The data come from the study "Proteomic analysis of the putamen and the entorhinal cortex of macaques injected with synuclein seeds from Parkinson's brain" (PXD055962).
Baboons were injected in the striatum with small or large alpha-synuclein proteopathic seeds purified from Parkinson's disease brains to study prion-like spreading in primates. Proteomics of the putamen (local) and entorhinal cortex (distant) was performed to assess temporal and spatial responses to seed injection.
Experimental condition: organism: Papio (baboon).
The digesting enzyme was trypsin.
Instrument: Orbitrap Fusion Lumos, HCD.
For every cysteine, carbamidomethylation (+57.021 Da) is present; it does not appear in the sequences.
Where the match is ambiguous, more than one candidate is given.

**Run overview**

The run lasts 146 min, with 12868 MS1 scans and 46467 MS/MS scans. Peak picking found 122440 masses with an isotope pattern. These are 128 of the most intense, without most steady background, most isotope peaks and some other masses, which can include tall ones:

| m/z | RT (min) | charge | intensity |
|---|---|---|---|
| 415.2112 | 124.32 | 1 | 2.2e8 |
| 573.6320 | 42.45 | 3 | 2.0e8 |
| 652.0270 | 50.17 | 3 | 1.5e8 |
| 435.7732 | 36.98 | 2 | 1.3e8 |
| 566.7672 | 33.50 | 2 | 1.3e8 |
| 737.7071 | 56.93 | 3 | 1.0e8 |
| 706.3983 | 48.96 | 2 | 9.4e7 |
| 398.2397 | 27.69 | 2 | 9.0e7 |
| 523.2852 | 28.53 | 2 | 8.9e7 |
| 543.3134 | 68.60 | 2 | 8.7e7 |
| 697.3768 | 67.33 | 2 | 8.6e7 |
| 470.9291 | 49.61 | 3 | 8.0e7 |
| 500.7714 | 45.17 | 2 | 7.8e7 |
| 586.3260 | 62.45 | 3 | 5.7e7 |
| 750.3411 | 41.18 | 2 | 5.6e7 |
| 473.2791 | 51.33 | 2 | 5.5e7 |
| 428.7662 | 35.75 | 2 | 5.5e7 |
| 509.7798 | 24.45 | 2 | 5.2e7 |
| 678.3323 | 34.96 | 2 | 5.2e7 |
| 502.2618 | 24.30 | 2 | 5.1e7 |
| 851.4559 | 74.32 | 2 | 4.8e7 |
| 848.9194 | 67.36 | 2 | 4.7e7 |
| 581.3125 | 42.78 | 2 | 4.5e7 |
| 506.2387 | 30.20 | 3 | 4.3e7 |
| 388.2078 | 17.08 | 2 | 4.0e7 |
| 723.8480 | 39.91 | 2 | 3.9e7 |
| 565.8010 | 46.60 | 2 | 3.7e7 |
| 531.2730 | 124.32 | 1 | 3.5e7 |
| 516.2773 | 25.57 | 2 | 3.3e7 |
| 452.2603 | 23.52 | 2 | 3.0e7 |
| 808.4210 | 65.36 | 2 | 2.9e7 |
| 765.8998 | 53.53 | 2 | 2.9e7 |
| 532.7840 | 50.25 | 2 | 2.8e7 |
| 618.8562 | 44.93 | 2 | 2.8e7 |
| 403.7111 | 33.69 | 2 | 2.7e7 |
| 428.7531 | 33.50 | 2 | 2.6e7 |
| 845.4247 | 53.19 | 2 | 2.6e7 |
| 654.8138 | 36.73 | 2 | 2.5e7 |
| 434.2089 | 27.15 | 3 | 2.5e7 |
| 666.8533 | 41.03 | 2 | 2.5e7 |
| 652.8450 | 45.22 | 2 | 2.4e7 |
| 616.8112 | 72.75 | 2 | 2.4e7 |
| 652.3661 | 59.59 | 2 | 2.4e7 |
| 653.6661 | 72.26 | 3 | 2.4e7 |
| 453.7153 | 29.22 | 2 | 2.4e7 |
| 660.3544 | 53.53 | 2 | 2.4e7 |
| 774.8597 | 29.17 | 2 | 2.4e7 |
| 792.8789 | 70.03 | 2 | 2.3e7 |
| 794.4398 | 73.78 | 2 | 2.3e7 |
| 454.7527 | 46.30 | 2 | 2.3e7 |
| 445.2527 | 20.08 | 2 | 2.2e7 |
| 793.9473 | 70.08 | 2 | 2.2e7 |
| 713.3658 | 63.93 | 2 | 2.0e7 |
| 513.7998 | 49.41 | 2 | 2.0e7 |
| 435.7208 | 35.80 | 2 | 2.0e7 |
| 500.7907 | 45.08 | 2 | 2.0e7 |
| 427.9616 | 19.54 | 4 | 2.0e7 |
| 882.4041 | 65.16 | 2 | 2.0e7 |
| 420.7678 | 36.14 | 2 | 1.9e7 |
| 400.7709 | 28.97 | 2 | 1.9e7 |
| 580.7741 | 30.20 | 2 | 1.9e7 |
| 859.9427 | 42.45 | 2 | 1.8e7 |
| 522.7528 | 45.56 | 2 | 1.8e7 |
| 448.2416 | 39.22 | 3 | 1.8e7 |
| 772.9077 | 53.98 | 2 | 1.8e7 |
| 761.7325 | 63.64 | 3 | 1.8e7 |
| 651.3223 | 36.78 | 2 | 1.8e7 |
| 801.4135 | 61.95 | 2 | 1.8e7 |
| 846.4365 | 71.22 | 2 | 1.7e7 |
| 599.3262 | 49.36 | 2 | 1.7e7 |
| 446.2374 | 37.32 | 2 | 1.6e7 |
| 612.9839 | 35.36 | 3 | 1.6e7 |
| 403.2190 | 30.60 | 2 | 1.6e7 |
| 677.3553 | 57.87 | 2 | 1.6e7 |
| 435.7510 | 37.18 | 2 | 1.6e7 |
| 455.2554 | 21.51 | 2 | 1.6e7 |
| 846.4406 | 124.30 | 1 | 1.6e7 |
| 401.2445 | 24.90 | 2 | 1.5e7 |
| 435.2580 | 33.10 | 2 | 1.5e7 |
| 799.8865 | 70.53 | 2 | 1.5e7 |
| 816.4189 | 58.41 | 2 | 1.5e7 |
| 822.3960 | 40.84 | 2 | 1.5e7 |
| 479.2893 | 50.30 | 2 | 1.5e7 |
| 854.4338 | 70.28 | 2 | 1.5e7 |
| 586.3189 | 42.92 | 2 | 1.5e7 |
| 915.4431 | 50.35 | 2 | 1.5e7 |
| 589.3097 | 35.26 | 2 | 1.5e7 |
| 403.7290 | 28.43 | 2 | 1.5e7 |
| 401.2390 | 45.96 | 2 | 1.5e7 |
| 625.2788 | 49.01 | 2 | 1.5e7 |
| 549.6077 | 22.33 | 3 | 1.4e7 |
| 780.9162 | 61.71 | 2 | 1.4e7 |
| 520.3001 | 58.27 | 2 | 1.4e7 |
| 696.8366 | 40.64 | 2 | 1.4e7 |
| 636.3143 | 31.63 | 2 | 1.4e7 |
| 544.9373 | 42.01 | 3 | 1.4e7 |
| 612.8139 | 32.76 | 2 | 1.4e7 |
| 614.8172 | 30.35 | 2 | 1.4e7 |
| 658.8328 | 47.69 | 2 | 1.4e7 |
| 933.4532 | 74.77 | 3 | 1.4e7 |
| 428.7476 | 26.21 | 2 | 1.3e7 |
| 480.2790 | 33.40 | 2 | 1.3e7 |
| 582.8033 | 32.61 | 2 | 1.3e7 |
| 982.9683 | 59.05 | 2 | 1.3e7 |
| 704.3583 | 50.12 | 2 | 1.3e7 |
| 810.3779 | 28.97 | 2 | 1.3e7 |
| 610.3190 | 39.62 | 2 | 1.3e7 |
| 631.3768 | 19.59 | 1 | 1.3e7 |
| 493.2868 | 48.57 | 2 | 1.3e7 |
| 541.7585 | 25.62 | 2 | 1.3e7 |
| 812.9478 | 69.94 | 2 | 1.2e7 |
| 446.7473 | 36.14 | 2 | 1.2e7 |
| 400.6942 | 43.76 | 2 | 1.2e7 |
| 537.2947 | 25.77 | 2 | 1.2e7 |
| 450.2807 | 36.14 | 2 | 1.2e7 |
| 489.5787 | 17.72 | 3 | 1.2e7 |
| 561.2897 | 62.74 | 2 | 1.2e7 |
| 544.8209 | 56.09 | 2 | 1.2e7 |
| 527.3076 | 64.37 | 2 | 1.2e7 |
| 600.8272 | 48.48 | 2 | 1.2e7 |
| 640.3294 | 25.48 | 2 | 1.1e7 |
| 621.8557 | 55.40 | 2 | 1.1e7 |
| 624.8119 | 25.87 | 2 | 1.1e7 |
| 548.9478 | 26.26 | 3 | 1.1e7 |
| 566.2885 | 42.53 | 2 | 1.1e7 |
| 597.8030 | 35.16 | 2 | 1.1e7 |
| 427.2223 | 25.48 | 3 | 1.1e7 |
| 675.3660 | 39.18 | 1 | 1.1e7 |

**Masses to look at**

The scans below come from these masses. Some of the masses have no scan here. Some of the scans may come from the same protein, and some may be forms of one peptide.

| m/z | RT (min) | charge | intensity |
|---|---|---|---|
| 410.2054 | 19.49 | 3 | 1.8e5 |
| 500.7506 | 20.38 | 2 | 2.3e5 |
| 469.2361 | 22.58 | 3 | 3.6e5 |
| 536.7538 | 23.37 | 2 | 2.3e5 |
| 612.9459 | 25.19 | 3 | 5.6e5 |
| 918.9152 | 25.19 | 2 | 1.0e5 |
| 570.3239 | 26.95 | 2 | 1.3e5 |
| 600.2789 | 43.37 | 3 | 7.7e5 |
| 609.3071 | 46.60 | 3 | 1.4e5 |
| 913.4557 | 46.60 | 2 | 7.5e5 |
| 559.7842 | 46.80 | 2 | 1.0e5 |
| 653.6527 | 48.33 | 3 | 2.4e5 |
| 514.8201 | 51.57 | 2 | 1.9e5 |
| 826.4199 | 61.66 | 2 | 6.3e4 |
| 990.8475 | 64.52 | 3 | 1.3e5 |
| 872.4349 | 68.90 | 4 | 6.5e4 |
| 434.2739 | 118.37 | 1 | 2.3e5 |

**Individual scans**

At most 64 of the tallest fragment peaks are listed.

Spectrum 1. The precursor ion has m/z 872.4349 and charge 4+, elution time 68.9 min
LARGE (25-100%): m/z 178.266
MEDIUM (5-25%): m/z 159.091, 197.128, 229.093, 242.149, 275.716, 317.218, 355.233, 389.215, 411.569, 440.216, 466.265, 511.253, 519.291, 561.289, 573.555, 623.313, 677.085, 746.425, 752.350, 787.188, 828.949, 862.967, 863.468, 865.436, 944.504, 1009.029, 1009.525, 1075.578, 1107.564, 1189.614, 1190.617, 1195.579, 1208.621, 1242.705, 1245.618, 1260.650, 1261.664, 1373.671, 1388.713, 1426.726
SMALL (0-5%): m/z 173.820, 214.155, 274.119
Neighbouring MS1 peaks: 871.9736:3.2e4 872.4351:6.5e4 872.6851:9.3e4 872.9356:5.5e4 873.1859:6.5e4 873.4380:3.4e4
Top hit: WSGPLSLQEVDEQPQ[Deamidated]HPLHVTYAGAALDELGK (uncertain) or WSGPLSLQEVDEQ[Deamidated]PQHPLHVTYAGAALDELGK (outside chance) or WSGPLSLQ[Deamidated]EVDEQPQHPLHVTYAGAALDELGK (outside chance)
From: Phosphatidylethanolamine-binding protein 1 (PEBP1, A0A2I3LVY0, Papio anubis), if the peptide is right
Peak identities under the best match: imm(W) at 159.09, b2 at 274.12, y3 at 317.22, y5 at 561.29, y10 at 944.50, y19²⁺ at 1009.53, y11 at 1107.56, y12-H2O at 1190.62, y22²⁺ at 1195.58, y12 at 1208.62, y25²⁺ at 1373.67, y14-H2O at 1426.73

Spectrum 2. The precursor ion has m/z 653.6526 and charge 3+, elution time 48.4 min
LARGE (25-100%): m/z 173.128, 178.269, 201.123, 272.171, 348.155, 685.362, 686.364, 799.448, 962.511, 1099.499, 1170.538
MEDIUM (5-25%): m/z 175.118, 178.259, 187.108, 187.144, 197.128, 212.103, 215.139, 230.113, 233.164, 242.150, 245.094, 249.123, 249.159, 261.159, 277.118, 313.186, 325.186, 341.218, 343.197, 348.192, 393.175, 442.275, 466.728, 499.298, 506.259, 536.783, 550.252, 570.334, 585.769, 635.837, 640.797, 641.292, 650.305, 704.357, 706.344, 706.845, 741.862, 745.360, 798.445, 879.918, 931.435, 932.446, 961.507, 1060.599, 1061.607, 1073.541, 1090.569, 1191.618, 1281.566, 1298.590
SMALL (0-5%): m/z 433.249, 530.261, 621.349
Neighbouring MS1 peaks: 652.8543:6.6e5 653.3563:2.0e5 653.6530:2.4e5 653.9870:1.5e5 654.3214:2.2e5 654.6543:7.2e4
Top hit: TVFEALQAPACHE[Methyl]NMVK (outside chance)
From: AP-2 complex subunit alpha (AP2A1, A0A2I3LTA7, Papio anubis), if the peptide is right
Peak identities: a2 at 173.13, b2 at 201.12, internal ALQ at 313.19, internal FEA at 348.16, b3 at 348.19, b5-H2O at 530.26, y9²⁺ at 550.25, y10²⁺ at 585.77, y11-H2O²⁺ at 640.80, y11-NH3²⁺ at 641.29, y12²⁺ at 706.34, y12²⁺ 13C at 706.85, y13²⁺ at 741.86, y15²⁺ at 879.92, y9 at 1099.50, y10 at 1170.54, y11-NH3 at 1281.57, y11 at 1298.59

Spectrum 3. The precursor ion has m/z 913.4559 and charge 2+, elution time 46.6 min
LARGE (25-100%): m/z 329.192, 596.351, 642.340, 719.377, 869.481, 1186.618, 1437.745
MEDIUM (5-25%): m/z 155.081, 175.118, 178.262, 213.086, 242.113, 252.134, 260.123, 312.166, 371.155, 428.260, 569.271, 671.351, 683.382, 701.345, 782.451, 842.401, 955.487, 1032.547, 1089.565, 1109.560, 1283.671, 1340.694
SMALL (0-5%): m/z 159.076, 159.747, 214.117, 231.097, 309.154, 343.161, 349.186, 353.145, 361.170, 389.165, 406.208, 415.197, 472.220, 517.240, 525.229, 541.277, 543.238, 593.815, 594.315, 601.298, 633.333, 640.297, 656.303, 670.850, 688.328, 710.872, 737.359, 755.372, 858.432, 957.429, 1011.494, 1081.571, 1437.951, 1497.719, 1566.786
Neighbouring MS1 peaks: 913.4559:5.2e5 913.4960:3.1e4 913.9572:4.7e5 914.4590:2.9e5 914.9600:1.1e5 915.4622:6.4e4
Top hit: SATEPGPPGYSVSPAVPGR (secure)
From: Hepatic and glial cell adhesion molecule (HEPACAM, A0A096MPM8, Papio anubis)
Peak identities: internal PG at 155.08, b2 at 159.08, y1 at 175.12, internal TE-H2O at 213.09, internal TE at 231.10, b3-H2O at 242.11, internal PGP at 252.13, b3 at 260.12, internal GPPG at 309.15, y3-NH3 at 312.17, y3 at 329.19, internal PGPP at 349.19, a4 at 361.17, b4-H2O at 371.16, b4 at 389.17, internal PGPPG at 406.21, internal PPGY at 415.20, y4 at 428.26, b6-H2O at 525.23, b6 at 543.24, internal PGPPGY at 569.27, y12²⁺ at 593.82, y12²⁺ 13C at 594.32, y6 at 596.35, internal PPGYSV at 601.30, y13-H2O²⁺ at 633.33, b7 at 640.30, y13²⁺ at 642.34, y14²⁺ at 670.85, y14²⁺ 13C at 671.35, y7 at 683.38, y15²⁺ at 719.38, y8 at 782.45, y9 at 869.48, b10 at 957.43, y10 at 1032.55, y11 at 1089.57, y12 at 1186.62, y13 at 1283.67, y14 at 1340.69, y15 at 1437.75, b16 at 1497.72, y16 at 1566.79

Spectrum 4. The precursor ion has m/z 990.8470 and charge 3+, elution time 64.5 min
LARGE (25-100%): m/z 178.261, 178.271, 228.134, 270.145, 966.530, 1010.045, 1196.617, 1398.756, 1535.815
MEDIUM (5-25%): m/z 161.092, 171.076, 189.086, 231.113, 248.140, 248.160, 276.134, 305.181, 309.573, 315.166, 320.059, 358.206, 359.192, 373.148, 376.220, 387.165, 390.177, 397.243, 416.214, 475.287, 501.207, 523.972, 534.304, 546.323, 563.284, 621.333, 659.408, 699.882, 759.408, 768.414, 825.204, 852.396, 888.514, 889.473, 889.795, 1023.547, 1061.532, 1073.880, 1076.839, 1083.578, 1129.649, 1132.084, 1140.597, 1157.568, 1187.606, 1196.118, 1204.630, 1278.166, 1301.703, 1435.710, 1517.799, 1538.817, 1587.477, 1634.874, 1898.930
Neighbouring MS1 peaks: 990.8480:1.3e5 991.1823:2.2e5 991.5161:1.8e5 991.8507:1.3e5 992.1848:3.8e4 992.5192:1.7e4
Top hit: TSVQFQNFSPTVVHPGDLQTQLAVQTK (secure)
From: AP-2 complex subunit alpha (AP2A1, A0A2I3LTA7, Papio anubis)
Peak identities: a2 at 161.09, b2-H2O at 171.08, b2 at 189.09, internal VQ at 228.13, internal QF-CO at 248.14, y2 at 248.16, b3-H2O at 270.15, internal QF at 276.13, internal SVQ at 315.17, y3-H2O at 358.21, y3-NH3 at 359.19, y3 at 376.22, internal FQN at 390.18, internal PTVV at 397.24, b4 at 416.21, y4 at 475.29, internal PTVVH at 534.30, y5 at 546.32, b5 at 563.28, y6 at 659.41, y13²⁺ at 699.88, y14-H2O²⁺ at 759.41, y14²⁺ at 768.41, y8 at 888.51, y18²⁺ at 966.53, y19²⁺ at 1010.05, y20²⁺ at 1083.58, y10 at 1129.65, y21-NH3²⁺ at 1132.08, y21²⁺ at 1140.60, y22-NH3²⁺ at 1196.12, y22-NH3²⁺ 13C at 1196.62, y22²⁺ at 1204.63, y23²⁺ at 1278.17, y12 at 1301.70, y13 at 1398.76, b13 at 1435.71, y14-H2O at 1517.80, y14 at 1535.82, y15 at 1634.87

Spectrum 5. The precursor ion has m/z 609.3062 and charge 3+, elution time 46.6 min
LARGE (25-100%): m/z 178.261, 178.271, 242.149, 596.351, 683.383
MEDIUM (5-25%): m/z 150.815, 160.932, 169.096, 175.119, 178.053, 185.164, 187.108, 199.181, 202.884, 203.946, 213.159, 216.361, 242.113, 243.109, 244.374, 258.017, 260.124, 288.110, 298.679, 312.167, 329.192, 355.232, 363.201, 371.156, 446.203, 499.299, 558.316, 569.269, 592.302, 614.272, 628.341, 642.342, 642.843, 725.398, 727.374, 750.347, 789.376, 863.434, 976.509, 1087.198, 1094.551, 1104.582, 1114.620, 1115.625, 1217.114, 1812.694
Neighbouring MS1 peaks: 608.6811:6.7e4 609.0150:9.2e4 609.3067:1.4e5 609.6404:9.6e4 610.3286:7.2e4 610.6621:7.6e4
The same neutral mass as scan 3, at another charge and at about the same time. Recurring here: scan 3's b3, y1, y3, y6, y7 and y13²⁺.
Top hit: SATEPGPPGYSVSPAVPGR (probable)
From: Hepatic and glial cell adhesion molecule (HEPACAM, A0A096MPM8, Papio anubis)
Peak identities: y1 at 175.12, b3-H2O at 242.11, b3 at 260.12, y6²⁺ at 298.68, y3-NH3 at 312.17, y3 at 329.19, b4-H2O at 371.16, y5 at 499.30, internal PGPPGY at 569.27, y6 at 596.35, y13²⁺ at 642.34, y13²⁺ 13C at 642.84, y7 at 683.38

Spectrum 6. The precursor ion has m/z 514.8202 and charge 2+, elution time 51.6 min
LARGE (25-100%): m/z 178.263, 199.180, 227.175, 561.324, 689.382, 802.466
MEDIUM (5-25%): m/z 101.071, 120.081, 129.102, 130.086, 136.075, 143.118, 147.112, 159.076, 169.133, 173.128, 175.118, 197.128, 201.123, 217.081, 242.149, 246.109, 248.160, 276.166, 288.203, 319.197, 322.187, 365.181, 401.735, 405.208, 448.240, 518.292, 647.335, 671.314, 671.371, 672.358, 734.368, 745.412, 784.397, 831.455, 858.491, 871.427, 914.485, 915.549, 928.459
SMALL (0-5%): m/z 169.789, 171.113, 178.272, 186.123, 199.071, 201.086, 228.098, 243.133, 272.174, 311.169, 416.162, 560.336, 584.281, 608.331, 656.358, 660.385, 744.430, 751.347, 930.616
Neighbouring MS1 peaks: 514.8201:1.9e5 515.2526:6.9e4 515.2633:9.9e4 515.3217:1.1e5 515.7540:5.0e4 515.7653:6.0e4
Top hit: LLLQLEATK (secure)
From: Dynactin subunit 2 (DCTN2, A0A096NXM8, Papio anubis)
Peak identities: imm(Q) at 101.07, y1-H2O at 129.10, y1-NH3 at 130.09, y1 at 147.11, a2 at 199.18, internal EA at 201.09, b2 at 227.18, internal LQ at 242.15, internal LE at 243.13, y2 at 248.16, y3 at 319.20, y7²⁺ at 401.74, y4 at 448.24, y5 at 561.32, y6-H2O at 671.37, y6-NH3 at 672.36, y6 at 689.38, y7 at 802.47, y8 at 915.55

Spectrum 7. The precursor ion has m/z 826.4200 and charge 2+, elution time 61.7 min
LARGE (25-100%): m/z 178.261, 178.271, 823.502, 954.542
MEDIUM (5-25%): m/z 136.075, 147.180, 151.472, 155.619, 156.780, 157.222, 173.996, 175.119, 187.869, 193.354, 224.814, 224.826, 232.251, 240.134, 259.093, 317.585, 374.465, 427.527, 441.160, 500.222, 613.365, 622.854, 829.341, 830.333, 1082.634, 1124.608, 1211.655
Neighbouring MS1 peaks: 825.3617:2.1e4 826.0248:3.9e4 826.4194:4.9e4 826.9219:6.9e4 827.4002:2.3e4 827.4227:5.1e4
Top hit: [Gln->pyro-Glu]-QAEEEKMPLPELVR (probable)
From: Ubiquitin carboxyl-terminal hydrolase (USP5, A0A096NXI9, Papio anubis)
Peak identities: y1 at 175.12, internal EE at 259.09, b4 at 441.16, y5 at 613.37, y7 at 823.50, b7 at 829.34, y8 at 954.54, y9 at 1082.63

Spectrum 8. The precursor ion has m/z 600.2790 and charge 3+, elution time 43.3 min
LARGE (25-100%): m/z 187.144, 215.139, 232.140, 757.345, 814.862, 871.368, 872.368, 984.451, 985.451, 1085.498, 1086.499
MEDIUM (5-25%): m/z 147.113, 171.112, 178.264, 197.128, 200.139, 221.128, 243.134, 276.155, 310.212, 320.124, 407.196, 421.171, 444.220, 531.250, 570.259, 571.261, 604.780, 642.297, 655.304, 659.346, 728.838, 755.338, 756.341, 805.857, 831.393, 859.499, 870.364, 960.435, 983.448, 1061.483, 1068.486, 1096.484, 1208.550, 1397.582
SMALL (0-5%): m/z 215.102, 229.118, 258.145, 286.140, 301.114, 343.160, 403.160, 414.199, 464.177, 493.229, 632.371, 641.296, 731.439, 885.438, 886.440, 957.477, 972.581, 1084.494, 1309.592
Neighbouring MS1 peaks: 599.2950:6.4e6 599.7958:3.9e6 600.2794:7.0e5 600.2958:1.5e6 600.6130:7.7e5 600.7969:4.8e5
Top hit: AVDGFTFTEGDKSPDGR (secure)
From: Neural cell adhesion molecule 2 (NCAM2, A0A096NAB5, Papio anubis)
Peak identities: b2 at 171.11, y2 at 232.14, a3 at 258.15, b3 at 286.14, internal DGF at 320.12, b4 at 343.16, y8-H2O²⁺ at 407.20, internal DGFT at 421.17, y4 at 444.22, y5 at 531.25, y11²⁺ at 604.78, y12²⁺ at 655.30, y6 at 659.35, y13²⁺ at 728.84, y14²⁺ at 757.35, y15-H2O²⁺ at 805.86, y15²⁺ at 814.86, y8 at 831.39, y9 at 960.44, y10 at 1061.48, y11 at 1208.55, y12 at 1309.59

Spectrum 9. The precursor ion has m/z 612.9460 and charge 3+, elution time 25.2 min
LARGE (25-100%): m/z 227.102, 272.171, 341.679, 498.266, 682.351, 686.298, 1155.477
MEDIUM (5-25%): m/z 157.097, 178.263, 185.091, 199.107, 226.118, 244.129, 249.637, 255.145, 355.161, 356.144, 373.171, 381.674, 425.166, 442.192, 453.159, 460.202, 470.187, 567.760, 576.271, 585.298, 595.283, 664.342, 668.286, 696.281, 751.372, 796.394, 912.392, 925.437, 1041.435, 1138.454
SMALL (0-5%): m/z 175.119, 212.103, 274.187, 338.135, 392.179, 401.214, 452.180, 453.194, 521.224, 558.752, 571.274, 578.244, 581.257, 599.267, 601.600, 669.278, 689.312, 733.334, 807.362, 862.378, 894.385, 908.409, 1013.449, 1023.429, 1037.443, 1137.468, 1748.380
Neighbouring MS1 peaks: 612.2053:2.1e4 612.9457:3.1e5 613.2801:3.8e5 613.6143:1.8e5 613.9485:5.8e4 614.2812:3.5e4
Top hit: DKESPEPEENPSPEPR (secure)
From: Hepatic and glial cell adhesion molecule (HEPACAM, A0A096MPM8, Papio anubis)
Peak identities: internal SP-CO at 157.10, y1 at 175.12, internal SP at 185.09, internal NP at 212.10, b2-H2O at 226.12, b2-NH3 at 227.10, b2 at 244.13, y4²⁺ at 249.64, y2-NH3 at 255.15, y2 at 272.17, y6²⁺ at 341.68, b3-H2O at 355.16, b3-NH3 at 356.14, b3 at 373.17, b7²⁺ at 392.18, y3 at 401.21, b4-H2O at 442.19, internal PEPE at 453.19, b4 at 460.20, internal PEEN at 470.19, y4 at 498.27, b9²⁺ at 521.22, y10-NH3²⁺ at 567.76, y10²⁺ at 576.27, b10²⁺ at 578.24, y5 at 585.30, y6-H2O at 664.34, b6-H2O at 668.29, b6-NH3 at 669.28, y6 at 682.35, b6 at 686.30, y12²⁺ at 689.31, internal PEPEEN at 696.28, y7 at 796.39, b8-H2O at 894.39, y8-NH3 at 908.41, b8 at 912.39, y8 at 925.44, b9-H2O at 1023.43, y9-NH3 at 1037.44, b9 at 1041.44, b10-H2O at 1137.47, b10-NH3 at 1138.45, b10 at 1155.48

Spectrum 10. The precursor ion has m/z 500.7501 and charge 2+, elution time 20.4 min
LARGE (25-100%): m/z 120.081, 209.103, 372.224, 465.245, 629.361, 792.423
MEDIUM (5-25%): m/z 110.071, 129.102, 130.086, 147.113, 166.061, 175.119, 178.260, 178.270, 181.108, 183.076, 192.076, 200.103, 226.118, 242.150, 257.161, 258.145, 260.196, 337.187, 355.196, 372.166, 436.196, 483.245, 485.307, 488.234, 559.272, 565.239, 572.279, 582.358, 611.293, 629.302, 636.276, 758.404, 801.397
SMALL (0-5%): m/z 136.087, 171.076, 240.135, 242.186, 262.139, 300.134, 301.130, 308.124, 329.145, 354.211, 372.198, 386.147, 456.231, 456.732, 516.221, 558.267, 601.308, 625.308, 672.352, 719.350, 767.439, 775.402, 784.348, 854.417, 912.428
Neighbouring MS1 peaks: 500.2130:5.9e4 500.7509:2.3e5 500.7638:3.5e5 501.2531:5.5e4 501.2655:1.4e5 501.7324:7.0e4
Top hit: AQEIAPEDK (probable)
From: Peptidyl-prolyl cis-trans isomerase D (A0A096N788, Papio anubis)
Peak identities: y1-H2O at 129.10, y1-NH3 at 130.09, y1 at 147.11, b2-NH3 at 183.08, b2 at 200.10, y2 at 262.14, b3 at 329.15, y8-H2O²⁺ at 456.23, y4 at 488.23, y5 at 559.27, y6 at 672.35, y7 at 801.40, y8-NH3 at 912.43

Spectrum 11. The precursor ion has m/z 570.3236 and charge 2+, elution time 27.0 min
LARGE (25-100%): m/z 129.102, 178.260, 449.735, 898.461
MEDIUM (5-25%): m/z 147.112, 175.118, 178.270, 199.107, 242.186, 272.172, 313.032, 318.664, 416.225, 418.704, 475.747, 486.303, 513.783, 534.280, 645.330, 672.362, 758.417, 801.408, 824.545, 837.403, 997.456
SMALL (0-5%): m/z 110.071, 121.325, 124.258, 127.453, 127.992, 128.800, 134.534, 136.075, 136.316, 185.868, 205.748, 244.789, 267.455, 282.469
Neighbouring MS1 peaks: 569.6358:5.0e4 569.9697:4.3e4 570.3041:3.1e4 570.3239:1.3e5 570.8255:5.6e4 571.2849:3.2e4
Top hit: LKPEADTLPR (secure)
From: Hepatic and glial cell adhesion molecule (HEPACAM, A0A096MPM8, Papio anubis)
Peak identities: y1 at 175.12, b2 at 242.19, y2 at 272.17, y8²⁺ at 449.74, y4 at 486.30, y9²⁺ at 513.78, y6 at 672.36, y7 at 801.41, y8 at 898.46

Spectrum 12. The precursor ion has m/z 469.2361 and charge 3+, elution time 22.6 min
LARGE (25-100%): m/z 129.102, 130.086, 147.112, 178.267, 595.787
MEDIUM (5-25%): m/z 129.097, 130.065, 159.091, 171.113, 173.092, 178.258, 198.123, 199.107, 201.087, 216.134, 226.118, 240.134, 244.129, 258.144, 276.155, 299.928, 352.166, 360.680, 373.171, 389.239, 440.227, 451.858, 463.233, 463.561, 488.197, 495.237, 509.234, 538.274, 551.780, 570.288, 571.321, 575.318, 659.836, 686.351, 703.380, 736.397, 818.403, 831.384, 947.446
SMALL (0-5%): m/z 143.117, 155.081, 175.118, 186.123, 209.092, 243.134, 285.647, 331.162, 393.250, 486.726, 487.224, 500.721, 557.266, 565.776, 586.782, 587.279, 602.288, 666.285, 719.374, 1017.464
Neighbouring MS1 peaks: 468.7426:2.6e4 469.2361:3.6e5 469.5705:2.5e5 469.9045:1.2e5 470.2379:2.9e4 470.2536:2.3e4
Top hit: SKDKEDQWLEK (secure)
From: Neural cell adhesion molecule 2 (NCAM2, A0A096NAB5, Papio anubis)
Peak identities: y1-H2O at 129.10, y1-NH3 at 130.09, y1 at 147.11, imm(W) at 159.09, b2-H2O at 198.12, b2-NH3 at 199.11, b2 at 216.13, internal LE at 243.13, internal KD at 244.13, y2-H2O at 258.14, y2 at 276.16, b5-H2O²⁺ at 285.65, b3 at 331.16, b6²⁺ at 352.17, internal DKE at 373.17, y3 at 389.24, y10³⁺ at 440.23, prec-H2O³⁺ at 463.23, prec-NH3³⁺ at 463.56, internal DKED at 488.20, b8-NH3²⁺ at 500.72, b8²⁺ at 509.23, y8²⁺ at 538.27, b9-NH3²⁺ at 557.27, b9²⁺ at 565.78, b5-H2O at 570.29, y4 at 575.32, y9-H2O²⁺ at 586.78, y9-NH3²⁺ at 587.28, y9²⁺ at 595.79, y10²⁺ at 659.84, y5-NH3 at 686.35, y5 at 703.38, y6 at 818.40, b7 at 831.38, y7 at 947.45, b8 at 1017.46

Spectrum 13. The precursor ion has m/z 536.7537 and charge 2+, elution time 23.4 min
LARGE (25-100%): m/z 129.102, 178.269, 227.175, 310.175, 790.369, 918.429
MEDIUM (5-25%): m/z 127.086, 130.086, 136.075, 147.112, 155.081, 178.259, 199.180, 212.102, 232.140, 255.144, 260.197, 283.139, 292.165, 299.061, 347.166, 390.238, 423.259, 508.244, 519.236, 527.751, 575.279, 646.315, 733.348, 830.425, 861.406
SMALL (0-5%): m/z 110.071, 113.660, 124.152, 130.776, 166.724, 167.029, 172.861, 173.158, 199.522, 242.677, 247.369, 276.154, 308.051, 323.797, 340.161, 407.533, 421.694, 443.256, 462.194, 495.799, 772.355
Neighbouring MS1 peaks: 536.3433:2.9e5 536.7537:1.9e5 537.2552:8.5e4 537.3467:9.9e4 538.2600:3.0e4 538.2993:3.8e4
Top hit: GPGAGSALDDGR (secure)
From: AP-2 complex subunit alpha (AP2A1, A0A2I3LTA7, Papio anubis)
Peak identities: a2 at 127.09, b2 at 155.08, b3 at 212.10, y2 at 232.14, a4 at 255.14, b4 at 283.14, b5 at 340.16, y3 at 347.17, y4 at 462.19, y11²⁺ at 508.24, prec-H2O²⁺ at 527.75, y5 at 575.28, y6 at 646.32, y7 at 733.35, y8-H2O at 772.36, y8 at 790.37, y9 at 861.41, y10 at 918.43

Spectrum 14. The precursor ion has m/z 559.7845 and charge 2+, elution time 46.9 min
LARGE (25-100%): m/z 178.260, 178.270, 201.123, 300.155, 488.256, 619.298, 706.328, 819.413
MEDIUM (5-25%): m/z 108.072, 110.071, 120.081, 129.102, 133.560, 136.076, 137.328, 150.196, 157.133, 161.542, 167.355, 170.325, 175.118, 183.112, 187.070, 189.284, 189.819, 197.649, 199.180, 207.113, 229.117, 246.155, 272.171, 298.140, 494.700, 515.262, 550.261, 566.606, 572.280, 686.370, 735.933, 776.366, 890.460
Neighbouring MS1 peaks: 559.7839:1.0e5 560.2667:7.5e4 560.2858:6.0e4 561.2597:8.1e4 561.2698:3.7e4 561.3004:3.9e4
Top hit: EGLLSMANAGR (secure)
From: Peptidyl-prolyl cis-trans isomerase D (A0A096N788, Papio anubis)
Peak identities: y1 at 175.12, b2 at 187.07, b3 at 300.16, y5 at 488.26, y6 at 619.30, y7 at 706.33, y8 at 819.41

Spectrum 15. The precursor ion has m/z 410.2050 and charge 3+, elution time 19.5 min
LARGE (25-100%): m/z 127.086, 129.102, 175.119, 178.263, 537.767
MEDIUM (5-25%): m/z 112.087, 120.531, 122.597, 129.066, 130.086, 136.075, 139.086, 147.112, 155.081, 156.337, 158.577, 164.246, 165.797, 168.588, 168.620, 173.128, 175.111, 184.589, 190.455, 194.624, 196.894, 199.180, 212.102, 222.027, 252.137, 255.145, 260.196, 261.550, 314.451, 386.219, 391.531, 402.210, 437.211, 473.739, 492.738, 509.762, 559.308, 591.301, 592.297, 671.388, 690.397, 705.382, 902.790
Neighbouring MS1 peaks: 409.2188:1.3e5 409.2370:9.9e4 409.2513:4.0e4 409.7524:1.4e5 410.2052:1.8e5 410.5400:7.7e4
Top hit: GPGAGSALDDGRR (secure)
From: AP-2 complex subunit alpha (AP2A1, A0A2I3LTA7, Papio anubis)
Peak identities: imm(R-NH3) at 112.09, a2 at 127.09, b2 at 155.08, y1 at 175.12, y3²⁺ at 194.62, b3 at 212.10, y4²⁺ at 252.14, y9²⁺ at 473.74, y11²⁺ at 537.77

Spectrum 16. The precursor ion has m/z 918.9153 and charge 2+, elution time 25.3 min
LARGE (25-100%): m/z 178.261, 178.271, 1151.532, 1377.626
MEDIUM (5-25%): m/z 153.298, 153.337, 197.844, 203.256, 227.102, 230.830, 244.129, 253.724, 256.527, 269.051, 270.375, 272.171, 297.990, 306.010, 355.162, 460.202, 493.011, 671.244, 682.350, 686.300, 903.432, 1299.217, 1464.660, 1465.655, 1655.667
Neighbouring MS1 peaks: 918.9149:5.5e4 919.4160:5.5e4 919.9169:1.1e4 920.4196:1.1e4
The same neutral mass as scan 9, in a different charge state and at about the same time. Shared peaks include scan 9's b2, b4, b6, y2 and y6.
Top hit: DKESPEPEENPSPEPR (probable)
From: Hepatic and glial cell adhesion molecule (HEPACAM, A0A096MPM8, Papio anubis)
Peak identities: b2-NH3 at 227.10, b2 at 244.13, y2 at 272.17, b3-H2O at 355.16, b4 at 460.20, y6 at 682.35, b6 at 686.30, y10 at 1151.53, y12 at 1377.63, y13 at 1464.66, y13 13C at 1465.66

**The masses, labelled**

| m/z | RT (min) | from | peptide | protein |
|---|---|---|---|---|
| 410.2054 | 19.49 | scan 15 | GPGAGSALDDGRR | AP2A1 |
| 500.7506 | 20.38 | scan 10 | AQEIAPEDK | Peptidyl-prolyl cis-trans isomerase D (A0A096N788) |
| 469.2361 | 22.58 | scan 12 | SKDKEDQWLEK | NCAM2 |
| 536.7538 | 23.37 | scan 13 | GPGAGSALDDGR | AP2A1 |
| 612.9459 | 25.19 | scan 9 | DKESPEPEENPSPEPR | HEPACAM |
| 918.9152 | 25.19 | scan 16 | DKESPEPEENPSPEPR | HEPACAM |
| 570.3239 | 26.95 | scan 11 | LKPEADTLPR | HEPACAM |
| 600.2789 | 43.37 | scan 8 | AVDGFTFTEGDKSPDGR | NCAM2 |
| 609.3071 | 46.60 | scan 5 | SATEPGPPGYSVSPAVPGR | HEPACAM |
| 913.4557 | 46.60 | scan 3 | SATEPGPPGYSVSPAVPGR | HEPACAM |
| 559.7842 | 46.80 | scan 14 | EGLLSMANAGR | Peptidyl-prolyl cis-trans isomerase D (A0A096N788) |
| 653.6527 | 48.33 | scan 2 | TVFEALQAPACHE[Methyl]NMVK (only a guess) | AP2A1, if the peptide is right |
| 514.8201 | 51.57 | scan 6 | LLLQLEATK | DCTN2 |
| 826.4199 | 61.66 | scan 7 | [Gln->pyro-Glu]-QAEEEKMPLPELVR | USP5 |
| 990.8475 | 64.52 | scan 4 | TSVQFQNFSPTVVHPGDLQTQLAVQTK | AP2A1 |
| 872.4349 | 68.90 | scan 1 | WSGPLSLQEVDEQPQ[Deamidated]HPLHVTYAGAALDELGK (uncertain) | PEBP1, if the peptide is right |
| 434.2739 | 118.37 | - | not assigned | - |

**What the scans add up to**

- Scans 3, 5, 9, 11 and 16: 3 peptides of Hepatic and glial cell adhesion molecule (HEPACAM, A0A096MPM8, Papio anubis). These scans cover residues 289-298 and 315-349 of its 416 residues.
- Scans 4, 13 and 15: 3 peptides of AP-2 complex subunit alpha (AP2A1, A0A2I3LTA7, Papio anubis). These scans cover residues 621-633 and 784-810 of its 977 residues. Scan 2 may belong here too.
- Scans 8 and 12: 2 peptides of Neural cell adhesion molecule 2 (NCAM2, A0A096NAB5, Papio anubis). These scans cover residues 337-353 and 632-642 of its 837 residues.
- Scans 10 and 14: 2 peptides of Peptidyl-prolyl cis-trans isomerase D (A0A096N788, Papio anubis). These scans cover residues 115-125 and 333-341 of its 370 residues.